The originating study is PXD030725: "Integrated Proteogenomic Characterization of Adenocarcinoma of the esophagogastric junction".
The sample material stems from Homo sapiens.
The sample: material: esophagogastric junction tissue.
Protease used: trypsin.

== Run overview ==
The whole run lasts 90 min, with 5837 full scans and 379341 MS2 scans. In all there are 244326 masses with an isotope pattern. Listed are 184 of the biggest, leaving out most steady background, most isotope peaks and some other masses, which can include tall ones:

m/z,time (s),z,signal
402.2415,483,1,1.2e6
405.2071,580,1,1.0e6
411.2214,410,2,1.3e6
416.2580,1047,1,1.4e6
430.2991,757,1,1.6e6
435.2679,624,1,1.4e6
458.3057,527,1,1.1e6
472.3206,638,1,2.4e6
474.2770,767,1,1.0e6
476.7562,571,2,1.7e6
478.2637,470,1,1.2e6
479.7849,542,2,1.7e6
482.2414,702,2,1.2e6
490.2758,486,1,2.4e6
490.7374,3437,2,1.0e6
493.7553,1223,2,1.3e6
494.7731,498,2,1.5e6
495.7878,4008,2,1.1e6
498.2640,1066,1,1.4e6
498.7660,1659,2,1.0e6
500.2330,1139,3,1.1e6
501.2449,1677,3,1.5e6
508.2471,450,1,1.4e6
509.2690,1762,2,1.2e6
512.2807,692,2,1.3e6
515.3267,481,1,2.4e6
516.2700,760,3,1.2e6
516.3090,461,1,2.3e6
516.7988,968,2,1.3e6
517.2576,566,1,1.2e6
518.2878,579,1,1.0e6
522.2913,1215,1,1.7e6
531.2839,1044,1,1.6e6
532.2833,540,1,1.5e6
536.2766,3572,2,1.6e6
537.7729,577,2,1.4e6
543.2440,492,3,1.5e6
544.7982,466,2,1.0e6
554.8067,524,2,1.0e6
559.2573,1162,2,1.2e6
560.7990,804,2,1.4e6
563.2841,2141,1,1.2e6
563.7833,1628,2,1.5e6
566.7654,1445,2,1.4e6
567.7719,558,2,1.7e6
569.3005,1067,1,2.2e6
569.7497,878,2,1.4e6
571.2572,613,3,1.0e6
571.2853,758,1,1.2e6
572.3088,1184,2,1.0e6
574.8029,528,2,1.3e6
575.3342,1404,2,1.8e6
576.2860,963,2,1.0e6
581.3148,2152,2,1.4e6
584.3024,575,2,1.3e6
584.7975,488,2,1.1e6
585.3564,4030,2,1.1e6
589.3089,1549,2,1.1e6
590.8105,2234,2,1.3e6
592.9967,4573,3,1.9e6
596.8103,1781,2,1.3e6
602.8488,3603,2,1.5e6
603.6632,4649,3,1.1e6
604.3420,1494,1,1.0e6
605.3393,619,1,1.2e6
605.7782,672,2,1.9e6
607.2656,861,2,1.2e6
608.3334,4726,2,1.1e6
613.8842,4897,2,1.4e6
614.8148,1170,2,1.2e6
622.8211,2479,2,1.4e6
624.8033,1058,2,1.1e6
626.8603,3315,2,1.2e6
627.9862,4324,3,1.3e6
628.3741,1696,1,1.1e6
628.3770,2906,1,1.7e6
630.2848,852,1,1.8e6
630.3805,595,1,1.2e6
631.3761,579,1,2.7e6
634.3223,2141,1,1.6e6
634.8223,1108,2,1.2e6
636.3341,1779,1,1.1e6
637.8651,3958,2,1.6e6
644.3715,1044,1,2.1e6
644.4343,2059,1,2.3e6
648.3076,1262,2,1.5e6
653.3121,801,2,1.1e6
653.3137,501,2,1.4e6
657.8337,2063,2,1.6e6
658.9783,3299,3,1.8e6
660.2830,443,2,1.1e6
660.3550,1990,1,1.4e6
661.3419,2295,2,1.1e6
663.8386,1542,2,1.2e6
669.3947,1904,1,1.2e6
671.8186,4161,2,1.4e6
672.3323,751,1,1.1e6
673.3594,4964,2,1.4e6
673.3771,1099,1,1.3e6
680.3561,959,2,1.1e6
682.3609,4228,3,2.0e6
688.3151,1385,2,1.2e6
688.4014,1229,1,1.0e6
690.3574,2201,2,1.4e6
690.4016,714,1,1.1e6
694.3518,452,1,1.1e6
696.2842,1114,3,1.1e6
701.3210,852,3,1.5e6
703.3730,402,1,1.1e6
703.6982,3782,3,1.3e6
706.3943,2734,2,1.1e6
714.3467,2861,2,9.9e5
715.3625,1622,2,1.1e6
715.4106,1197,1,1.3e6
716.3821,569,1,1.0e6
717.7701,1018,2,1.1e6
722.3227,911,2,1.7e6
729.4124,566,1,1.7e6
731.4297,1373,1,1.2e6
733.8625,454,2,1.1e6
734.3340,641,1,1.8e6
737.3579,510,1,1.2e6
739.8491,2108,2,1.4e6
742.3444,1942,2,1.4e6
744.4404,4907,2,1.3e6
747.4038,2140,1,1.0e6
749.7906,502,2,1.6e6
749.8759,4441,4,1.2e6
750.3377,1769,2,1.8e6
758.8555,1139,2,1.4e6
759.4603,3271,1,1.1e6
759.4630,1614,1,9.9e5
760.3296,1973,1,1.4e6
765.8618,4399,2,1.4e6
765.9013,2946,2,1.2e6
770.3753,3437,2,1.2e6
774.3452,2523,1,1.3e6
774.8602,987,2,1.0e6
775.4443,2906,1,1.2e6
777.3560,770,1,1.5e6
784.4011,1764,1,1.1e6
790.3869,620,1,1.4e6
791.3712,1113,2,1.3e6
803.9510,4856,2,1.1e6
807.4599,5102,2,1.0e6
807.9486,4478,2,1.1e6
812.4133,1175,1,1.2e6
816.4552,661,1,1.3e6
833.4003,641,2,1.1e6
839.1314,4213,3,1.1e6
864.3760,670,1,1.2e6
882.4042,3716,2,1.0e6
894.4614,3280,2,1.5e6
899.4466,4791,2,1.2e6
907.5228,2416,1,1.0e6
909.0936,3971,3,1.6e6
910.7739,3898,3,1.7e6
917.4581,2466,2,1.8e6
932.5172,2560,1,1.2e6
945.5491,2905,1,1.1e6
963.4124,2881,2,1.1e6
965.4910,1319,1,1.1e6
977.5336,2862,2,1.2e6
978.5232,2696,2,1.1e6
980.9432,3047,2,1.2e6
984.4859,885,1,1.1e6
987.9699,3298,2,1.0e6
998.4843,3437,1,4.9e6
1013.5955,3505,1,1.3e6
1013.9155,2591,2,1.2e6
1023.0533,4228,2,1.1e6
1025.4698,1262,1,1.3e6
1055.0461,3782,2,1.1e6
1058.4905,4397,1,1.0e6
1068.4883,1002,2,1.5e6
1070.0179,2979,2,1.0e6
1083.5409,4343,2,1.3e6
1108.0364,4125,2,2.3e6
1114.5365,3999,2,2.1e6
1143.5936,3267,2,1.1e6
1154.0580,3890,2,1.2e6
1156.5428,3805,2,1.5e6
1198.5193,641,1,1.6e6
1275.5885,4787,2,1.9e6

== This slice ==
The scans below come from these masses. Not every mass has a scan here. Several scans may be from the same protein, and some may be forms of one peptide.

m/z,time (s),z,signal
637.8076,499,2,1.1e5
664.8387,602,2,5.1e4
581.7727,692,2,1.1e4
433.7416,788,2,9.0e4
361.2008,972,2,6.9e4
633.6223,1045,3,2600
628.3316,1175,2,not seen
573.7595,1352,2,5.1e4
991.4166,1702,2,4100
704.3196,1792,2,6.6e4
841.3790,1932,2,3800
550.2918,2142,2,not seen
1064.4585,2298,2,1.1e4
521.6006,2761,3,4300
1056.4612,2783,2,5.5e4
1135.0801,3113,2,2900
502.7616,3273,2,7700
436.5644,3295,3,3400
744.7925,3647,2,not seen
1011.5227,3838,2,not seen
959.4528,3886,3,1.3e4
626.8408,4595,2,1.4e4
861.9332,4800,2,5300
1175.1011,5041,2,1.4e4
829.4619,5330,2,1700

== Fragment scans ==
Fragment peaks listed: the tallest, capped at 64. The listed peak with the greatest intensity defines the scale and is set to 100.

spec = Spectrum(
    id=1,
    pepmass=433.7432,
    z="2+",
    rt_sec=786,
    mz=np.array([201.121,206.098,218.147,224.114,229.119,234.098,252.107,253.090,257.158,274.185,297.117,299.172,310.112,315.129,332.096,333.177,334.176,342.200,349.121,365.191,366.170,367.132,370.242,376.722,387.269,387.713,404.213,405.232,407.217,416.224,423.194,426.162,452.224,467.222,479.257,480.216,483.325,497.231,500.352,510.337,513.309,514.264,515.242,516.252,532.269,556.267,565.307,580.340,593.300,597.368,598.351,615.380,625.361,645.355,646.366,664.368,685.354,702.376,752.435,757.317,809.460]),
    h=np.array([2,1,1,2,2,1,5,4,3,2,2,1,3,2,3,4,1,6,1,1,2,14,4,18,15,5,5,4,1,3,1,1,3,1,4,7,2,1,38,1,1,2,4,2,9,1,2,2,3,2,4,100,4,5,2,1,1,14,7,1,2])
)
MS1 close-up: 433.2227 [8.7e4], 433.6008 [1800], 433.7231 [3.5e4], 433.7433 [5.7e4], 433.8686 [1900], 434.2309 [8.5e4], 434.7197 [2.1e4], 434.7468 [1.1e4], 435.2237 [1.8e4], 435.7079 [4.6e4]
Best candidate: GGHDILVR - 0.99
Protein: Coatomer subunit gamma-1 (COPG1, Q9Y678)
Peak identities:
- y2+, 274.185
- y3+, 387.269
- y4+, 500.352
- y5+, 615.380
- y6+, 752.435
- y6++, 376.722
- y7+, 809.460
- y7++, 405.232
- b3+, 252.107
- b4+, 367.132
- b5+, 480.216
- b6+, 593.300
- y2-NH3+, 257.158
- y3-NH3+, 370.242
- y4-NH3+, 483.325
- y5-H2O+, 597.368
- y5-NH3+, 598.351
- b3-H2O+, 234.098
- b4-H2O+, 349.121
- a3+, 224.114
- a5+, 452.224
- a6+, 565.307
- int(HD), 253.090
- int(GHD), 310.112
- int(DIL), 342.200
- int(GHDI), 423.194
- int(HDIL), 479.257
Probably mixed in: YGIQADAK (2+, m/z 433.22): y2+ 218.147, y3+ 333.177, b3+ 334.176, y4+ 404.213, y5+ 532.269, y6+ 645.355, y7+ 702.376

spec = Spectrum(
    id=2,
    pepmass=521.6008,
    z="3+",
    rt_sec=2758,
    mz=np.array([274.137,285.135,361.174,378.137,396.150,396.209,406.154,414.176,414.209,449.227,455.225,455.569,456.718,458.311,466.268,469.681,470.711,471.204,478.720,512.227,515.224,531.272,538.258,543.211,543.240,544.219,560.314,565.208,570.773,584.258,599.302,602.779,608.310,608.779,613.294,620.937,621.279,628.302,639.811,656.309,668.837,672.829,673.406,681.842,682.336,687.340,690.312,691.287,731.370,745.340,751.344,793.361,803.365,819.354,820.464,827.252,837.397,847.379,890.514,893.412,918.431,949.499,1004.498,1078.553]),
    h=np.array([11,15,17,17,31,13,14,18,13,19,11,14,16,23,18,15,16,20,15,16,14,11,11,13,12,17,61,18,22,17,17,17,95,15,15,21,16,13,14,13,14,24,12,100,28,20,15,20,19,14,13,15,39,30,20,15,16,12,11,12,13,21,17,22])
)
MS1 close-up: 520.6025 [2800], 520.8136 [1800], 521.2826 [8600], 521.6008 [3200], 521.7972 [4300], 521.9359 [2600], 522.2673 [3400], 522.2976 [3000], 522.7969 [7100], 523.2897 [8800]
Best candidate: TVFHEEFIHYLK - 0.99
Protein: Condensin complex subunit 3 (NCAPG, Q9BPX3)
Peak identities:
- y4+, 560.314
- y5+, 673.406
- y6+, 820.464
- y7+, 949.499
- y8+, 1078.553
- y9++, 608.310
- y10++, 681.842
- y11++, 731.370
- b9++, 570.773
- y8-NH3++, 531.272
- y9-H2O++, 599.302
- y10-H2O++, 672.829
- int(HEE-H2O), 378.137
- int(HEE), 396.150
- int(FHE), 414.176
- int(IHY), 414.209

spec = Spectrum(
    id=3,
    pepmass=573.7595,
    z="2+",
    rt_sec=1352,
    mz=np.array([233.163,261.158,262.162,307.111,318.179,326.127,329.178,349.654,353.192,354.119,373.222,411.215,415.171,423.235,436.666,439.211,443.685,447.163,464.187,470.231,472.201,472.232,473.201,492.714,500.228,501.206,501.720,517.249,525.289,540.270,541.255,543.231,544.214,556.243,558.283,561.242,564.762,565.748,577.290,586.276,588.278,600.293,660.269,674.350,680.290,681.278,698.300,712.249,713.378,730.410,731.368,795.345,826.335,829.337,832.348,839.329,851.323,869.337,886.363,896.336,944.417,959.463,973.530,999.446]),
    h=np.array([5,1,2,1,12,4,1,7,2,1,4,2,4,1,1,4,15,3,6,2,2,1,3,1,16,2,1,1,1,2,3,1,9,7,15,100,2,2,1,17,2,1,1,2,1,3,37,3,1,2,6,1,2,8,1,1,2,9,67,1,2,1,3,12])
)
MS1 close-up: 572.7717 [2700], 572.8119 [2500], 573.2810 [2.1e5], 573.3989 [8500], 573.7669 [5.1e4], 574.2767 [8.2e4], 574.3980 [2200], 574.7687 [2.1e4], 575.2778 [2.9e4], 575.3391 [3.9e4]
Best candidate: FLGMHPC(cam)ER - 0.99
Protein: Coatomer subunit gamma-1 (COPG1, Q9Y678)
Peak identities:
- y3+, 464.187
- y4+, 561.242
- y5+, 698.300
- y5++, 349.654
- y6+, 829.337
- y6++, 415.171
- y7+, 886.363
- y7++, 443.685
- y8+, 999.446
- y8++, 500.228
- b2+, 261.158
- b3+, 318.179
- b5+, 586.276
- y3-NH3+, 447.163
- y4-H2O+, 543.231
- y4-NH3+, 544.214
- y5-H2O+, 680.290
- y5-NH3+, 681.278
- y7-NH3+, 869.337
- a2+, 233.163
- a5+, 558.283
- prec-H2O++, 564.762
- int(GMH), 326.127
- int(LGMH), 439.211

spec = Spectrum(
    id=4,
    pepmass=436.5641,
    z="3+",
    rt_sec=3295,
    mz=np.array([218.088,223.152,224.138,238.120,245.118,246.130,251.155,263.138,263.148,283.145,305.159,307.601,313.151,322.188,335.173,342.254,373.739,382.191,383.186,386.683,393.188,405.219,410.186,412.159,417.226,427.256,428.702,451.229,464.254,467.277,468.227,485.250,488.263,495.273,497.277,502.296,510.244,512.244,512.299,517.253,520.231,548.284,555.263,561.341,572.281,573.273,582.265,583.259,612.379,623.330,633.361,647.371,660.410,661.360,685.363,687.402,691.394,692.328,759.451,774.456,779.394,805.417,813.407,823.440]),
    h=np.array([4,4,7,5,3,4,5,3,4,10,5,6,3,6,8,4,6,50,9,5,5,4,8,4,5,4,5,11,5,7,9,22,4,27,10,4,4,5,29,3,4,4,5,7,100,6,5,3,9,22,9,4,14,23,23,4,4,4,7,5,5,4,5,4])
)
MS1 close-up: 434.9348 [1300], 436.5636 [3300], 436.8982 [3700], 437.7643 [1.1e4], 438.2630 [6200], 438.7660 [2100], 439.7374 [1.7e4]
Best candidate: LHMLQISYFR - 0.99
Protein: Endothelial protein C receptor (PROCR, Q9UNN8)
Peak identities:
- y2+, 322.188
- y3+, 485.250
- y4+, 572.281
- y5+, 685.363
- b2+, 251.155
- b3+, 382.191
- b4+, 495.273
- b5+, 623.330
- b7+, 823.440
- y2-NH3+, 305.159
- y3-NH3+, 468.227
- y4-NH3+, 555.263
- a2+, 223.152
- a4+, 467.277
- int(HMLQ), 510.244

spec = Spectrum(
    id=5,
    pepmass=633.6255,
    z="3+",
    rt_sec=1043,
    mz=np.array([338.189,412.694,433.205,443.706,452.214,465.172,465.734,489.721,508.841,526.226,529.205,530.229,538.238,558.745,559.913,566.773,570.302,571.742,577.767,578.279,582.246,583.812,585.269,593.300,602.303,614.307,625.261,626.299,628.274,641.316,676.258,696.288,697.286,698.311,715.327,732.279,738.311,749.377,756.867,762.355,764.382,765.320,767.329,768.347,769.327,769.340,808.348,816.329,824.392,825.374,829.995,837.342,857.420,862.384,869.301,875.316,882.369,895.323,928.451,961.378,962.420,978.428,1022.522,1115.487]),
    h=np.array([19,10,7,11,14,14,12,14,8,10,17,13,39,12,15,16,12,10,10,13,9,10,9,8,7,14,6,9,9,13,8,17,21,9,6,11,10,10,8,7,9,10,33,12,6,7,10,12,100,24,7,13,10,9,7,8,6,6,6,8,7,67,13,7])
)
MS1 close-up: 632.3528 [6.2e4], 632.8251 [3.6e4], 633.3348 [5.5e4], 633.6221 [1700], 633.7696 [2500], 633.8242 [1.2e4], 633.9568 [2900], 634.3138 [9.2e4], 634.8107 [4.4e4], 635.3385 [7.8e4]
Best candidate: LSVHDSQGPPNANEDYR - 0.85
Protein: STE20/SPS1-related proline-alanine-rich protein kinase (STK39, Q9UEW8)
Peak identities:
- y2+, 338.189
- y4+, 582.246
- y5+, 696.288
- y6+, 767.329
- y8+, 978.428
- y8++, 489.721
- y9++, 538.238
- b8+, 824.392
- b8++, 412.694
- b11++, 566.773
- b12++, 602.303
- y10-NH3+, 1115.487
- b9-H2O++, 452.214
- b14-NH3++, 715.327
- int(PNANE), 526.226

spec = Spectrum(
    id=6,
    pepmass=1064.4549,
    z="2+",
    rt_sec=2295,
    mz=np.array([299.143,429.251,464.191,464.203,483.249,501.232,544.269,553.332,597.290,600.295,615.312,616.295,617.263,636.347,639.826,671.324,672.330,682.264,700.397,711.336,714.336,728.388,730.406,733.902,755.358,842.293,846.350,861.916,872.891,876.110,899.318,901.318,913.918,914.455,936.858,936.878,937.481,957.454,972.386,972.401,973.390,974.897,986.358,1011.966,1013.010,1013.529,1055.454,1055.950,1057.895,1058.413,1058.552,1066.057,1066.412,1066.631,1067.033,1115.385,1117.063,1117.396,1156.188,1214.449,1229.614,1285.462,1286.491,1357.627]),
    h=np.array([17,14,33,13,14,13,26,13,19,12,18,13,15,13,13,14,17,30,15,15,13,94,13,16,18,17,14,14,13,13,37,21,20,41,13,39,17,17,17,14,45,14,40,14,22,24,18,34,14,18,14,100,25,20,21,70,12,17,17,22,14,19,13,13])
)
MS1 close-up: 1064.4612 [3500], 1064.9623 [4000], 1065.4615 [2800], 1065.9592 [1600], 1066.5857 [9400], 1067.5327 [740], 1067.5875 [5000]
Best candidate: ALASGGSALDAVESGC(cam)AM(ox)C(cam)ER - 0.99
Protein: N(4)-(beta-N-acetylglucosaminyl)-L-asparaginase (AGA, P20933)
Peak identities:
- y3+, 464.191
- y5+, 682.264
- y6+, 842.293
- y7+, 899.318
- y8+, 986.358
- y9+, 1115.385
- y10+, 1214.449
- y18++, 936.878
- y19++, 972.401
- b7+, 544.269
- b8+, 615.312
- b9+, 728.388
- b11+, 914.455
- b12+, 1013.529
- b14+, 1229.614
- b8-H2O+, 597.290
- a9+, 700.397
- prec-H2O++, 1055.454
- prec-NH3++, 1055.950

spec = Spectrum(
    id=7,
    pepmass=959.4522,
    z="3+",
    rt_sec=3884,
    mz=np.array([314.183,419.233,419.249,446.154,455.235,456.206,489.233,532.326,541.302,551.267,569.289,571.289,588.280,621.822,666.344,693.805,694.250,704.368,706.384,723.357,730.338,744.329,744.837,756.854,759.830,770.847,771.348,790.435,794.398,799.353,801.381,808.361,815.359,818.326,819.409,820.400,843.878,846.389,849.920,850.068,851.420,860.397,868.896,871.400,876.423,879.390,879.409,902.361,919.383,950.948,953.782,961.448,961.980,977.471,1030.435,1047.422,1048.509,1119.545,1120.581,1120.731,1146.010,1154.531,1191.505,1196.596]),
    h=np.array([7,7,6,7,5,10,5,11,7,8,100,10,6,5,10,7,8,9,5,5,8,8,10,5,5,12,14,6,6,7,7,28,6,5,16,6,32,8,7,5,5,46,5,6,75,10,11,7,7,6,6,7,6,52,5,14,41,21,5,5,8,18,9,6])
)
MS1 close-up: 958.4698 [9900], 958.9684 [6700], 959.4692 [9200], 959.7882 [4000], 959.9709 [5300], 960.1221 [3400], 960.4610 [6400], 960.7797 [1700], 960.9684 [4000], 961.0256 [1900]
Best candidate: VGDSPIPGAGAYADDTAGAAAATGN(deam)GDILMR - 0.90
Protein: N(4)-(beta-N-acetylglucosaminyl)-L-asparaginase (AGA, P20933)
Peak identities:
- y3+, 419.249
- y4+, 532.326
- y6+, 704.368
- y7+, 819.409
- y8+, 876.423
- y9+, 977.471
- y9++, 489.233
- y10+, 1048.509
- y11+, 1119.545
- y25++, 1154.531
- b5+, 456.206
- b6+, 569.289
- b7+, 666.344
- b8+, 723.357
- b9+, 794.398
- b10+, 851.420
- y7-H2O+, 801.381
- y11-H2O++, 551.267
- y25-NH3++, 1146.010
- prec-NH3+++, 953.782

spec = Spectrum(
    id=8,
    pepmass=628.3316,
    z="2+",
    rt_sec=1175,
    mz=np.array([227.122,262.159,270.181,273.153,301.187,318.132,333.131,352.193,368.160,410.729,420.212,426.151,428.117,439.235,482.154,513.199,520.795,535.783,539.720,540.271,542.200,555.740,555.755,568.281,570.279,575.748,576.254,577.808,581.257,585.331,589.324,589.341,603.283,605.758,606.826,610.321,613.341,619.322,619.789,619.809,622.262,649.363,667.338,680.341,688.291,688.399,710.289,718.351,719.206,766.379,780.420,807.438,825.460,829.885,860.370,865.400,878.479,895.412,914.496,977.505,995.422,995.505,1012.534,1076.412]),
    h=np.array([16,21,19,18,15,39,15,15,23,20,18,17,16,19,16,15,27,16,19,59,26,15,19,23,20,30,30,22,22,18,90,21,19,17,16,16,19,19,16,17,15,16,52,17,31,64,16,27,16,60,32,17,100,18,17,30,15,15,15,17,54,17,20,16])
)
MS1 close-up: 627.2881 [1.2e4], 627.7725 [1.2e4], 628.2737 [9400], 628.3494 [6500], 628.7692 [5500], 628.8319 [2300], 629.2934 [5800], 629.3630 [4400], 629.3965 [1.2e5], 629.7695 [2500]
Best candidate: TDTLHVIGGTNK - 0.99
Protein: WD repeat-containing protein 89 (WDR89, Q96FK6)
Peak identities:
- y6+, 589.324
- y7+, 688.399
- y8+, 825.460
- y11++, 577.808
- b3+, 318.132
- b5+, 568.281
- b6+, 667.338
- b7+, 780.420
- b10+, 995.505
- y8-H2O+, 807.438
- b10-H2O+, 977.505
- prec-H2O++, 619.322
- int(VIG), 270.181
- int(TLH), 352.193

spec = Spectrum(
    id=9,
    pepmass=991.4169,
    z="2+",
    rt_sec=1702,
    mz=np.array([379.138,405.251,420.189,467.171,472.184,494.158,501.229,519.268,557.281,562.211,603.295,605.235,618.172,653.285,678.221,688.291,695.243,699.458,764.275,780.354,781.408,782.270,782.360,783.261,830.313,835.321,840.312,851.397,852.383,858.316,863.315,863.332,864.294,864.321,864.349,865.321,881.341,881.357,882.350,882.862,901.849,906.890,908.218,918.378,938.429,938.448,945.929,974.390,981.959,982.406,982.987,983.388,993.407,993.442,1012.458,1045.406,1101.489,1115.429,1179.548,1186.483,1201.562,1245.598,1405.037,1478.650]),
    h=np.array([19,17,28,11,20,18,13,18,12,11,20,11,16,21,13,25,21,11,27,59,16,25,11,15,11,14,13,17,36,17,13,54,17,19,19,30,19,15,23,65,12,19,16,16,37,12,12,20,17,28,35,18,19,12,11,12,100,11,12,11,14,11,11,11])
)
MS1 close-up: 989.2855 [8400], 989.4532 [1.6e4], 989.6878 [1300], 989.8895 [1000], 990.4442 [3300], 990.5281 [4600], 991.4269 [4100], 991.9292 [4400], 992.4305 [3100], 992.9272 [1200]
Best candidate: FANSC(cam)DSVYSAC(cam)TDGTVK - 0.99
Protein: WD repeat-containing protein 89 (WDR89, Q96FK6)
Peak identities:
- y5+, 519.268
- y7+, 780.354
- y8+, 851.397
- y9+, 938.429
- y10+, 1101.489
- y16++, 882.350
- b4+, 420.189
- b6+, 695.243
- b7+, 782.270
- b8+, 881.341
- y6-NH3+, 603.295
- b5-H2O+, 562.211
- b6-NH3+, 678.221
- b7-H2O+, 764.275
- b8-H2O+, 863.332
- b8-NH3+, 864.321
- prec-H2O++, 982.406

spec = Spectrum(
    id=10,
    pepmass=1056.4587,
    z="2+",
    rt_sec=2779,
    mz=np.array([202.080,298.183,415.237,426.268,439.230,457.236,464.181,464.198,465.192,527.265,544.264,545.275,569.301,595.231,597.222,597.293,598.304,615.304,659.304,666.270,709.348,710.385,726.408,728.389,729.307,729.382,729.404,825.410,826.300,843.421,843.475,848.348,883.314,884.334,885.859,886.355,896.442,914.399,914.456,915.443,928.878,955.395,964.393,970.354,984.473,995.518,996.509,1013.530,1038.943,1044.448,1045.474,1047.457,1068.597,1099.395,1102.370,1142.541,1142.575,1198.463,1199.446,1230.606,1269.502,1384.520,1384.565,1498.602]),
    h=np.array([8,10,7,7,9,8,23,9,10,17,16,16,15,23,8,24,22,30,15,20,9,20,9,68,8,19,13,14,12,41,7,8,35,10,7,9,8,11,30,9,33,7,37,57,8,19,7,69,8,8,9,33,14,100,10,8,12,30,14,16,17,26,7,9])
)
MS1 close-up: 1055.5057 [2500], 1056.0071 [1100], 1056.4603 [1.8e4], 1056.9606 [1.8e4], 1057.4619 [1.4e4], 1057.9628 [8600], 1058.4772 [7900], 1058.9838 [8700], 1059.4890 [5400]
Compared with scan 6, the neutral mass is about 15.99 Da lighter. The peaks in common include that scan's b7+, b8+, b9+, b11+, b12+ and y3+. Moved by the same mass: that scan's y5+ to 666.270, y6+ to 826.300, y7+ to 883.314, y8+ to 970.354, y9+ to 1099.395.
Best candidate: ALASGGSALDAVESGC(cam)AMC(cam)ER - 0.99
Protein: N(4)-(beta-N-acetylglucosaminyl)-L-asparaginase (AGA, P20933)
Peak identities:
- y3+, 464.198
- y4+, 595.231
- y5+, 666.270
- y6+, 826.300
- y7+, 883.314
- y8+, 970.354
- y9+, 1099.395
- y10+, 1198.463
- y11+, 1269.502
- y12+, 1384.520
- y18++, 928.878
- y19++, 964.393
- b6+, 457.236
- b7+, 544.264
- b8+, 615.304
- b9+, 728.389
- b10+, 843.421
- b11+, 914.456
- b12+, 1013.530
- b13+, 1142.575
- y16-NH3++, 848.348
- y19-H2O++, 955.395
- b6-H2O+, 439.230
- b8-H2O+, 597.293
- b9-H2O+, 710.385
- b10-H2O+, 825.410
- b11-H2O+, 896.442
- b12-H2O+, 995.518
- prec-H2O++, 1047.457
- int(SGG), 202.080

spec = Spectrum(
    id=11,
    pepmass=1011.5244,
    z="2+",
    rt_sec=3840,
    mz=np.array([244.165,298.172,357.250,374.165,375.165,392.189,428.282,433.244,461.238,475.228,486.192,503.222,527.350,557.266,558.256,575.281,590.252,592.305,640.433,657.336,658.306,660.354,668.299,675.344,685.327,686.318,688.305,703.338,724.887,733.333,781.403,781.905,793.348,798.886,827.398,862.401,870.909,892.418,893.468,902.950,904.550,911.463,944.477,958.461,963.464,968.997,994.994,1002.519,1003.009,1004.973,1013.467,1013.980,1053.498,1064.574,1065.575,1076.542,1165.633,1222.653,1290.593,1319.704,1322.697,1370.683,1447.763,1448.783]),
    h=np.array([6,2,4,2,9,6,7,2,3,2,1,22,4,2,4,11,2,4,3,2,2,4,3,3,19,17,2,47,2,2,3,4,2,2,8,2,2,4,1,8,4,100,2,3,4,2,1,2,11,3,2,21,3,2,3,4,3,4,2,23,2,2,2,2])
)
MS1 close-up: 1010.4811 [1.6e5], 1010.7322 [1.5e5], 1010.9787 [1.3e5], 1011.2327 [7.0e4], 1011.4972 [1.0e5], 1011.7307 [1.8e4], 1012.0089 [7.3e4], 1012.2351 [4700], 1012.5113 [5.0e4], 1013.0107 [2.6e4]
Best candidate: SLPYNQPGTC(cam)YTLVALPK - 0.99
Protein: Coatomer subunit gamma-1 (COPG1, Q9Y678)
Peak identities:
- y2+, 244.165
- y3+, 357.250
- y4+, 428.282
- y5+, 527.350
- y6+, 640.433
- y8+, 904.550
- y9+, 1064.574
- y10+, 1165.633
- y11+, 1222.653
- y12+, 1319.704
- y12++, 660.354
- y13+, 1447.763
- y14++, 781.403
- y16++, 911.463
- b3+, 298.172
- b4+, 461.238
- b5+, 575.281
- b6+, 703.338
- b9+, 958.461
- y16-NH3++, 902.950
- b5-H2O+, 557.266
- b5-NH3+, 558.256
- b6-H2O+, 685.327
- b6-NH3+, 686.318
- a4+, 433.244
- a6+, 675.344
- prec-H2O++, 1002.519
- prec-NH3++, 1003.009
- int(PYN), 375.165
- int(PYNQ), 503.222
- y14++ M+1, 781.905
- y9+ M+1, 1065.575

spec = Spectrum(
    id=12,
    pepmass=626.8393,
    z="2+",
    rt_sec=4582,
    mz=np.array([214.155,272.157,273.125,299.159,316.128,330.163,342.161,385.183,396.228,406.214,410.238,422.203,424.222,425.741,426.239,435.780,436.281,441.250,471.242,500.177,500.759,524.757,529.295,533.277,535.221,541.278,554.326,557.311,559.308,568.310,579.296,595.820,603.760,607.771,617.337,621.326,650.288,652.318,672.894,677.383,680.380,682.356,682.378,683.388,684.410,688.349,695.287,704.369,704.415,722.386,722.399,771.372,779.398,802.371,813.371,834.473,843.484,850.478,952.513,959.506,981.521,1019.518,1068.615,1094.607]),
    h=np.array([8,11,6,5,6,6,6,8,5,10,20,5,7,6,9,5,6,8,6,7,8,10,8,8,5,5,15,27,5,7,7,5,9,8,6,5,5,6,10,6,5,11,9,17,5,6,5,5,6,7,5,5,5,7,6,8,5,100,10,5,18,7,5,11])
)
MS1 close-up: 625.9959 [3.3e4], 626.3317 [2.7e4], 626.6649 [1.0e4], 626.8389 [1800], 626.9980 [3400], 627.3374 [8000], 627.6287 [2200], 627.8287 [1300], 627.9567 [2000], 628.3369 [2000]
Best candidate: SALMPAQLFFK - 0.99
Protein: Phosphatidylinositol 3-kinase catalytic subunit type 3 (PIK3C3, Q8NEB9)
Peak identities:
- y3+, 441.250
- y4+, 554.326
- y7+, 850.478
- y7++, 425.741
- y8+, 981.521
- y9+, 1094.607
- b3+, 272.157
- b9+, 959.506
- y3-NH3+, 424.222
- b4-H2O+, 385.183
- int(PAQL), 410.238

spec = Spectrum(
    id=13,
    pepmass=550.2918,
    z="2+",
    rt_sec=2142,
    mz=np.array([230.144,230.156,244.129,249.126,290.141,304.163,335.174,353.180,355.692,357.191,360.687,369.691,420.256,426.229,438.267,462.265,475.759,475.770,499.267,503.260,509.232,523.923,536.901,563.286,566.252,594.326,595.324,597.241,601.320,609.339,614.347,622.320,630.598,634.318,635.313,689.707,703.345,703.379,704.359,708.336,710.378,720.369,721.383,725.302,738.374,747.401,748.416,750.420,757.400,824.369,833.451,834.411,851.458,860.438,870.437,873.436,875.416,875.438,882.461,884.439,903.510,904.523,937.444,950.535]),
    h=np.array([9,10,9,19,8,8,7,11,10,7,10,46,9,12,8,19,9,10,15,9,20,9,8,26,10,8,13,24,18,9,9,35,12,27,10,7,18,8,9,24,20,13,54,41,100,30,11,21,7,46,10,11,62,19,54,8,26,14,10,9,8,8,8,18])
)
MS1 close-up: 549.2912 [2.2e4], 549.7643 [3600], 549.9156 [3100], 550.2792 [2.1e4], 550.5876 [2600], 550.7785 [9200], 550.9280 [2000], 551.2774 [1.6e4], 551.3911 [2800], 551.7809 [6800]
Best candidate: TFTKKESMK - 0.90
Protein: WD repeat-containing protein 89 (WDR89, Q96FK6)
Peak identities:
- y5+, 622.320
- y6+, 750.420
- y7+, 851.458
- y7++, 426.229
- b2+, 249.126
- y7-H2O+, 833.451

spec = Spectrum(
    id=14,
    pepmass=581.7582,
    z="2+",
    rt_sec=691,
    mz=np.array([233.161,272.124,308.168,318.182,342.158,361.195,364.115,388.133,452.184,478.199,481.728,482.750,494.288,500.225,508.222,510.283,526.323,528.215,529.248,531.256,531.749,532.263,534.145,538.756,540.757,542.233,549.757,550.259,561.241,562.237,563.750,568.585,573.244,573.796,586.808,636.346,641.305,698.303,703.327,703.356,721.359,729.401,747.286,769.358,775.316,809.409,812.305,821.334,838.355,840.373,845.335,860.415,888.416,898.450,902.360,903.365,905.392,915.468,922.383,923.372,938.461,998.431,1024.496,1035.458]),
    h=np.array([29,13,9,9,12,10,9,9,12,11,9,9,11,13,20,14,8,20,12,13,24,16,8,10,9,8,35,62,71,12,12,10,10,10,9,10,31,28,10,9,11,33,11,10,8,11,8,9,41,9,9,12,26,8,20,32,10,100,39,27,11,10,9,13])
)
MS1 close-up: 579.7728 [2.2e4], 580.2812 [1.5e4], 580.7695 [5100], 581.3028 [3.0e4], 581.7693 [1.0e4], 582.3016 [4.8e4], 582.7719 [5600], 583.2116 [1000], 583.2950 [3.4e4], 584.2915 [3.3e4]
Against scan 3, the neutral mass is about 16.00 Da heavier. Recurring here: that scan's b3+, y4+ and y5+. Shifted by that mass, divided by the ion's charge: that scan's y6+ to 845.335, y7+ to 902.360, y8++ to 508.222.
Best candidate: FLGM(ox)HPC(cam)ER - 0.99
Protein: Coatomer subunit gamma-1 (COPG1, Q9Y678)
Peak identities:
- y4+, 561.241
- y5+, 698.303
- y6+, 845.335
- y7+, 902.360
- y8++, 508.222
- b3+, 318.182
- y4-H2O++, 272.124
- y7-CH4SO+, 838.355
- y8-NH3+, 998.431
- a2+, 233.161
- prec-CH4SO++, 549.757
- prec-NH3++, 573.244

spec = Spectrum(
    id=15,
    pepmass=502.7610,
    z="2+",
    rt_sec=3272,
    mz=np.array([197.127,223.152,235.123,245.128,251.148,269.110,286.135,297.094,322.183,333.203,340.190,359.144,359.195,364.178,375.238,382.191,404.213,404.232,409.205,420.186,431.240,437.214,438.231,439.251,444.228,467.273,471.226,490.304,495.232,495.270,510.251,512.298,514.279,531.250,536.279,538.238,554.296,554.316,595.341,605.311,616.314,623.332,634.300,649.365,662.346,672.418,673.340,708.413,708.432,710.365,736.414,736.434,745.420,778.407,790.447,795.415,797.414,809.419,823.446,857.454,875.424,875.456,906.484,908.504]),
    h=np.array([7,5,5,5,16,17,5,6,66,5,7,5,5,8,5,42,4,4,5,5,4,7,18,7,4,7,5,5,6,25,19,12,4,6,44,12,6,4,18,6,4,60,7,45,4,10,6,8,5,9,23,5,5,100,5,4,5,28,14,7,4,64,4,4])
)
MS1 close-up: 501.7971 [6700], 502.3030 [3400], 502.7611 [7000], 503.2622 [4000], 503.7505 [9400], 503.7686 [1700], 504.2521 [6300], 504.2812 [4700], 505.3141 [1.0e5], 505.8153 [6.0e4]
Relative to scan 4, this peptide measures about 303.16 Da lighter. Recurring here: scan 4's b2+, b3+, b4+, b5+ and b7+. Shifted by that mass: that scan's y4+ to 269.110 (y2+ here).
Best candidate: LHMLQISY - 0.95
Protein: Endothelial protein C receptor (PROCR, Q9UNN8)
Peak identities:
- y2+, 269.110
- y4+, 510.251
- b2+, 251.148
- b3+, 382.191
- b4+, 495.270
- b5+, 623.332
- b6+, 736.414
- b7+, 823.446
- y7-H2O++, 437.214
- b3-H2O+, 364.178
- b5-H2O+, 605.311
- a2+, 223.152
- a6+, 708.413

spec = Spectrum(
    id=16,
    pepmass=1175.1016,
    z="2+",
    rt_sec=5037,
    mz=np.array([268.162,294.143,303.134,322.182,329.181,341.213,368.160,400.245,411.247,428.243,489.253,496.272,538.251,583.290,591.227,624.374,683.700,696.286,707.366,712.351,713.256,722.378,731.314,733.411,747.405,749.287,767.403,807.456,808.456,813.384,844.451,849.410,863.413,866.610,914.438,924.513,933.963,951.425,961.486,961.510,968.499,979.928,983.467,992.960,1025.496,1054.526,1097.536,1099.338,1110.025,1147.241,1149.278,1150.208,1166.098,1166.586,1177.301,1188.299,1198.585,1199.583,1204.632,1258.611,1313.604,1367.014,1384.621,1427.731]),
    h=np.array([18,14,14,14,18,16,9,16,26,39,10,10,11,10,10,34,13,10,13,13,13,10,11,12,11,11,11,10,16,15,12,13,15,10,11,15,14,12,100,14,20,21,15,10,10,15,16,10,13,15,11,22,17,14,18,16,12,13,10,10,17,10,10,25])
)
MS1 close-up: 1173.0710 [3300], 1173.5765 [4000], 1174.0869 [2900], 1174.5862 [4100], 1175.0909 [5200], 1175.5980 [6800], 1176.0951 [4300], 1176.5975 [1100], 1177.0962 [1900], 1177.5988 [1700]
Best candidate: IQSVPVAEVLDTEGSIQNFFR - 0.99
Protein: Phosphatidylinositol 3-kinase catalytic subunit type 3 (PIK3C3, Q8NEB9)
Peak identities:
- y2+, 322.182
- y4+, 583.290
- y8+, 968.499
- y9+, 1097.536
- y10+, 1198.585
- y11+, 1313.604
- y15++, 863.413
- y17++, 961.486
- y19++, 1054.526
- b3+, 329.181
- b4+, 428.243
- b6+, 624.374
- y20-NH3++, 1110.025
- prec-H2O++, 1166.098
- prec-NH3++, 1166.586
- int(PVA), 268.162
- int(PVAEV), 496.272
- y10+ M+1, 1199.583

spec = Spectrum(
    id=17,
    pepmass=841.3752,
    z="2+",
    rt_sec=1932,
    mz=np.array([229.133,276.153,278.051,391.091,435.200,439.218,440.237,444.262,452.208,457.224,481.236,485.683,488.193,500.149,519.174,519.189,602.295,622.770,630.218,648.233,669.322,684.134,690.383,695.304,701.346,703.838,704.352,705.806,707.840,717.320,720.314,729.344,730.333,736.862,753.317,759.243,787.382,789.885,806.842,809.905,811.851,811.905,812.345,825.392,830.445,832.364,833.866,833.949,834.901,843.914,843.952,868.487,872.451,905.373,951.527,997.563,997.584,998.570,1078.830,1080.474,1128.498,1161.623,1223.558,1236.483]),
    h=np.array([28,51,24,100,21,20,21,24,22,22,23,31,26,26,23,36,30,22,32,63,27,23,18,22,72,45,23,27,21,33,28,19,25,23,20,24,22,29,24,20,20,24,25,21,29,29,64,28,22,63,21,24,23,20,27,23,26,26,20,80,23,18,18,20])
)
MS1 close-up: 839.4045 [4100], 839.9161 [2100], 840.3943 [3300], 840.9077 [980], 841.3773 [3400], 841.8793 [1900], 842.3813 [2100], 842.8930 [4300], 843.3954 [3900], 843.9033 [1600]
Best candidate: C(cam)DDKEYGIVYYEK - 0.99
Protein: Phosphatidylinositol 3-kinase catalytic subunit type 3 (PIK3C3, Q8NEB9)
Peak identities:
- y2+, 276.153
- y3+, 439.218
- y5+, 701.346
- y11++, 703.838
- b3+, 391.091
- b4+, 519.189
- b5+, 648.233
- b9+, 1080.474
- b5-H2O+, 630.218
- prec-H2O++, 832.364

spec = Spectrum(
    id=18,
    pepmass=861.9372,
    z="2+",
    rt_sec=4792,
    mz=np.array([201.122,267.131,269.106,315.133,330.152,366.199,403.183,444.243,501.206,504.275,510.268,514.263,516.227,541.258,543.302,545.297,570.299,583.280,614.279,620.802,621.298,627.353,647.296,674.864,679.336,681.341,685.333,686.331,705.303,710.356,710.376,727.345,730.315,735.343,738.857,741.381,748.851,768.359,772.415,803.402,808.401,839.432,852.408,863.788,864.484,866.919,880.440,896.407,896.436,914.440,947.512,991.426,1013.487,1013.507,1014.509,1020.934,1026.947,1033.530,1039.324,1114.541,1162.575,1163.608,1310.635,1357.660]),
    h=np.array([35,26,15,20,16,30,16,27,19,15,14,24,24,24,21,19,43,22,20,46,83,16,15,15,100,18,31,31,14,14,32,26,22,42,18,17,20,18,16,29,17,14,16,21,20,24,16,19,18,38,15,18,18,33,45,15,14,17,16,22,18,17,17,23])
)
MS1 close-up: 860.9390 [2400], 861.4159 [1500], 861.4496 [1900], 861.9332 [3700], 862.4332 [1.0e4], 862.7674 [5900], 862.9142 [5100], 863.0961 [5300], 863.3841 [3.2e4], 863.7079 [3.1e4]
Best candidate: ALWQADTQVTSGVVTF - 0.90
Protein: Endothelial protein C receptor (PROCR, Q9UNN8)
Peak identities:
- y2+, 267.131
- y3+, 366.199
- y7+, 710.376
- b5+, 570.299
- b6+, 685.333
- b8+, 914.440
- b9+, 1013.507
- b10+, 1114.541
- b13+, 1357.660
- y5-H2O+, 504.275
- b7-H2O+, 768.359
- b8-H2O+, 896.436
- int(WQAD), 501.206

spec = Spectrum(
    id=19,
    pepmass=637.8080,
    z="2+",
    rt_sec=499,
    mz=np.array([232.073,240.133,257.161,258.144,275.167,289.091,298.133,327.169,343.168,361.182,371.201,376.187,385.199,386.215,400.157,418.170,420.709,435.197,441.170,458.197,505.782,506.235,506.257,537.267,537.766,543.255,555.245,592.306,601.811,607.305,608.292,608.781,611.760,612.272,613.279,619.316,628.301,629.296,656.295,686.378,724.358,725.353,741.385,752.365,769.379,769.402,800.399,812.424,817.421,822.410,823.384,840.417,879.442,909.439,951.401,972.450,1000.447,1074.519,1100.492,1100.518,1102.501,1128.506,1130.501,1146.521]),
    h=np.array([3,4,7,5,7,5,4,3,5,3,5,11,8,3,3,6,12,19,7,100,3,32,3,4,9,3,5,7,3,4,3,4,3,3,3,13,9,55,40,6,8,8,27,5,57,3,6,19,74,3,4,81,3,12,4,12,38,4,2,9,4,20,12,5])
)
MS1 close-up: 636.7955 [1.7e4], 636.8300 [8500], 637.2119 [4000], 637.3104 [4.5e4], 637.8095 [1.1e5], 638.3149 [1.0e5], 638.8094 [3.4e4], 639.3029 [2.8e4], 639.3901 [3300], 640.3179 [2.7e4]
Best candidate: RGEDPTIAC(cam)QK - 0.99
Protein: N(4)-(beta-N-acetylglucosaminyl)-L-asparaginase (AGA, P20933)
Peak identities:
- y2+, 275.167
- y3+, 435.197
- y4+, 506.235
- y5+, 619.316
- y7+, 817.421
- b3+, 343.168
- b4+, 458.197
- b5+, 555.245
- b6+, 656.295
- b7+, 769.379
- b7++, 385.199
- b8+, 840.417
- b8++, 420.709
- b9+, 1000.447
- b10+, 1128.506
- y2-H2O+, 257.161
- y2-NH3+, 258.144
- y3-NH3+, 418.170
- y7-NH3+, 800.399
- y10-H2O+, 1100.492
- b4-NH3+, 441.170
- b7-NH3+, 752.365
- b7-H2O++, 376.187
- b8-H2O+, 822.410
- b8-NH3+, 823.384
- a6+, 628.301
- a7+, 741.385
- a8+, 812.424
- a9+, 972.450
- prec-NH3++, 629.296
- int(AC(cam)), 232.073
- int(PTIAC(cam)), 543.255

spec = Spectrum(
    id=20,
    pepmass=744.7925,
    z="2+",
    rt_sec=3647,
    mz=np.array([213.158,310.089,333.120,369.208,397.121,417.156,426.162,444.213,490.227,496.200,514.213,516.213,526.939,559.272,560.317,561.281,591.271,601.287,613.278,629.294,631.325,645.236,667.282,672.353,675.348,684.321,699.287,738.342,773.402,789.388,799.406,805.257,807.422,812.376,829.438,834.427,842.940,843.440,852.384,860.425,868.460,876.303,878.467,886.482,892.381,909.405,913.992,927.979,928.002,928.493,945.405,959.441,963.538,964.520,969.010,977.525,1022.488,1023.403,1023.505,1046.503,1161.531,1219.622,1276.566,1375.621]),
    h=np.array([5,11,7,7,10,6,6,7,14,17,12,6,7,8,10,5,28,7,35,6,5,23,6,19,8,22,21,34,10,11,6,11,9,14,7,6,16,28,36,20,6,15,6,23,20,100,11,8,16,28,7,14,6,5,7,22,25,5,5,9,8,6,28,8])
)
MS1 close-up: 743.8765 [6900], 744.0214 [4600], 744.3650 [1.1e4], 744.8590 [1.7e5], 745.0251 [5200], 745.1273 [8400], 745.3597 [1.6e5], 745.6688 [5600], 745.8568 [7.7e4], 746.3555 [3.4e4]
Best candidate: EDPTAVAC(cam)TFSC(cam)M - 0.99
Protein: Coatomer subunit gamma-1 (COPG1, Q9Y678)
Peak identities:
- y2+, 310.089
- y3+, 397.121
- y5+, 645.236
- y6+, 805.257
- y7+, 876.303
- b5+, 514.213
- b6+, 613.278
- b7+, 684.321
- b9+, 945.405
- b5-H2O+, 496.200

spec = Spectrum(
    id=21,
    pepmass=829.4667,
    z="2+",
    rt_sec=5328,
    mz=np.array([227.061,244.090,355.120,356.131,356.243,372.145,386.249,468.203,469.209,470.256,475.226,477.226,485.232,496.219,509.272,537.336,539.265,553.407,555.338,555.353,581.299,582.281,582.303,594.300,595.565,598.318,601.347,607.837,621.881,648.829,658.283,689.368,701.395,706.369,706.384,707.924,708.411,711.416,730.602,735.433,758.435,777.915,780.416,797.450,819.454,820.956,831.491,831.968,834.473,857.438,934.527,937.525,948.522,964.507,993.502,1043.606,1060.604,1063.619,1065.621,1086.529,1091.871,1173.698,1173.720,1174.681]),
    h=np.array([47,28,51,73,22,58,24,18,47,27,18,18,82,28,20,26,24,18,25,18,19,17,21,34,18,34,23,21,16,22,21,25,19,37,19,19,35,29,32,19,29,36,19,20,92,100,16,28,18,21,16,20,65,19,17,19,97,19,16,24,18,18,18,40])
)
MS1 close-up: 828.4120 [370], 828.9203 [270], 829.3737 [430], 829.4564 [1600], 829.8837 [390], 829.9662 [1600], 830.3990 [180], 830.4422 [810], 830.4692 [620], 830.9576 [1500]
Best candidate: QDQLILQIISLMDK - 0.99
Protein: Phosphatidylinositol 3-kinase catalytic subunit type 3 (PIK3C3, Q8NEB9)
Peak identities:
- y6+, 706.384
- y7+, 819.454
- y9+, 1060.604
- y10+, 1173.698
- y12++, 707.924
- b2+, 244.090
- b3+, 372.145
- b4+, 485.232
- b5+, 598.318
- b6+, 711.416
- b9+, 1065.621
- b3-NH3+, 355.120
- b4-NH3+, 468.203
- b5-NH3+, 581.299
- b8-H2O+, 934.527
- prec-NH3++, 820.956

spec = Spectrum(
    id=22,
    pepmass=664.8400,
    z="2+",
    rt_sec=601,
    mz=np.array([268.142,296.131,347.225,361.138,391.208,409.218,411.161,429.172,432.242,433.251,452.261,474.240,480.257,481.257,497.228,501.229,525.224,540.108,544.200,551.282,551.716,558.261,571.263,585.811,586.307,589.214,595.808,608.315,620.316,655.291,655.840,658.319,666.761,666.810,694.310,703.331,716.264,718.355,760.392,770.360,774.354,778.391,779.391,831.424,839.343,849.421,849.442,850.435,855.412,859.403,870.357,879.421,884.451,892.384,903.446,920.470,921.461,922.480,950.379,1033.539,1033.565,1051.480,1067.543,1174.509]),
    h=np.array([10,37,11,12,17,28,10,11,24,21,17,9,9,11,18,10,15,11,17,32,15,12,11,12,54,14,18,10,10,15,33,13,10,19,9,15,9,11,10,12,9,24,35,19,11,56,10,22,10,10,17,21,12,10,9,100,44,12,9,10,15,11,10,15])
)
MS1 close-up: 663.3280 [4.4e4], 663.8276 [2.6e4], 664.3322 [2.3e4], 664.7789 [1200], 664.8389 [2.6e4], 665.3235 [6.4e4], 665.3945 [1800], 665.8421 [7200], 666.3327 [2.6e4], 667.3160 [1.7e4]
Best candidate: TGHIAAGTSTN(deam)GIK - 0.90
Protein: N(4)-(beta-N-acetylglucosaminyl)-L-asparaginase (AGA, P20933)
Peak identities:
- y4+, 432.242
- y6+, 620.316
- y8+, 778.391
- y9+, 849.421
- y10+, 920.470
- y11+, 1033.565
- y12++, 585.811
- b3+, 296.131
- b4+, 409.218
- b5+, 480.257
- b7+, 608.315
- y8-H2O+, 760.392
- y9-H2O+, 831.424
- y10-NH3+, 903.446
- b4-H2O+, 391.208
- b10-H2O+, 879.421
- b12-H2O+, 1051.480
- a3+, 268.142
- a5+, 452.261
- prec-H2O++, 655.840

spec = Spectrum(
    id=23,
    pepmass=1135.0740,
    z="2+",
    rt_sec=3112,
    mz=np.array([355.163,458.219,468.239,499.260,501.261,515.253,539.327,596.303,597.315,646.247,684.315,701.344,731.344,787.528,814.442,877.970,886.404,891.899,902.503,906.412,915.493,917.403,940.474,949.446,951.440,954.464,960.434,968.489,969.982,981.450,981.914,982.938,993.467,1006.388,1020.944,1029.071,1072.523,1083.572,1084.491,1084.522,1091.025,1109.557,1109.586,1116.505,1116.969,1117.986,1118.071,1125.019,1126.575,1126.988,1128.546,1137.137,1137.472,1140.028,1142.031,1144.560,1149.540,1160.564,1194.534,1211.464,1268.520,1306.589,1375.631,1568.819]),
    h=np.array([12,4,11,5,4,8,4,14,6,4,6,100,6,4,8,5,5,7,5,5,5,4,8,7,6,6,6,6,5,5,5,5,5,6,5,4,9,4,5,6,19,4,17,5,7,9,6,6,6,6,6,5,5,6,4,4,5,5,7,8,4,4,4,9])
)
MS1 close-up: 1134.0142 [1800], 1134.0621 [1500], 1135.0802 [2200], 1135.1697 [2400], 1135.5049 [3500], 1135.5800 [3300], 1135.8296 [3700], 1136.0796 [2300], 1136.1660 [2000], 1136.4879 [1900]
Best candidate: VKEENPEIAVSASTIPEQIQS - 0.60
Protein: STE20/SPS1-related proline-alanine-rich protein kinase (STK39, Q9UEW8), if the peptide is right
Peak identities:
- y6+, 701.344
- y7+, 814.442
- y8+, 915.493
- y11+, 1160.564
- b10+, 1109.586
- b15+, 1568.819
- y4-NH3+, 458.219
- y6-NH3+, 684.315
- b4-H2O+, 468.239
- prec-NH3++, 1126.575
- int(PEQ), 355.163
- int(PEQIQ), 596.303

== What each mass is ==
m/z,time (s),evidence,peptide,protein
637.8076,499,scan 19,RGEDPTIAC(cam)QK,AGA
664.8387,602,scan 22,TGHIAAGTSTN(deam)GIK,AGA
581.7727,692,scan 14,FLGM(ox)HPC(cam)ER,COPG1
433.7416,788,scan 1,GGHDILVR,COPG1
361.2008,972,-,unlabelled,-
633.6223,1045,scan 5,LSVHDSQGPPNANEDYR,STK39
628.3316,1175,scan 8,TDTLHVIGGTNK,WDR89
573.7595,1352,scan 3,FLGMHPC(cam)ER,COPG1
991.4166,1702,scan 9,FANSC(cam)DSVYSAC(cam)TDGTVK,WDR89
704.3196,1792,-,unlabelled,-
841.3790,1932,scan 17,C(cam)DDKEYGIVYYEK,PIK3C3
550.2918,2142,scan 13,TFTKKESMK,WDR89
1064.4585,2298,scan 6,ALASGGSALDAVESGC(cam)AM(ox)C(cam)ER,AGA
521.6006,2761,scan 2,TVFHEEFIHYLK,NCAPG
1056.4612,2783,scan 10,ALASGGSALDAVESGC(cam)AMC(cam)ER,AGA
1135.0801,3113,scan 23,VKEENPEIAVSASTIPEQIQS (uncertain),"STK39, if the peptide is right"
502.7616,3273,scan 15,LHMLQISY,PROCR
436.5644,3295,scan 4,LHMLQISYFR,PROCR
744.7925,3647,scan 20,EDPTAVAC(cam)TFSC(cam)M,COPG1
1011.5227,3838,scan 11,SLPYNQPGTC(cam)YTLVALPK,COPG1
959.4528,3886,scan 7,VGDSPIPGAGAYADDTAGAAAATGN(deam)GDILMR,AGA
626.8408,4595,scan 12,SALMPAQLFFK,PIK3C3
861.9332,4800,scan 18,ALWQADTQVTSGVVTF,PROCR
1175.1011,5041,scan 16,IQSVPVAEVLDTEGSIQNFFR,PIK3C3
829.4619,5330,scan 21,QDQLILQIISLMDK,PIK3C3

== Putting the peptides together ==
- Scans 1, 3, 11, 14 and 20: 4 peptides of Coatomer subunit gamma-1 (COPG1, Q9Y678). These scans cover residues 697-727, 807-815 and 836-843 of its 874 residues.
- Scans 4, 15 and 18: 3 peptides of Endothelial protein C receptor (PROCR, Q9UNN8). These scans cover residues 28-37 and 148-163 of its 238 residues.
- Scans 6, 7, 10, 19 and 22: 4 peptides of N(4)-(beta-N-acetylglucosaminyl)-L-asparaginase (AGA, P20933). These scans cover residues 46-66, 215-228, 235-265 and 278-288 of its 346 residues.
- Scans 8, 9 and 13: 3 peptides of WD repeat-containing protein 89 (WDR89, Q96FK6). These scans cover residues 78-95, 286-297 and 356-364 of its 387 residues.
- Scans 12, 16, 17 and 21: 4 peptides of Phosphatidylinositol 3-kinase catalytic subunit type 3 (PIK3C3, Q8NEB9). These scans cover residues 226-238, 614-624, 643-656 and 685-705 of its 887 residues.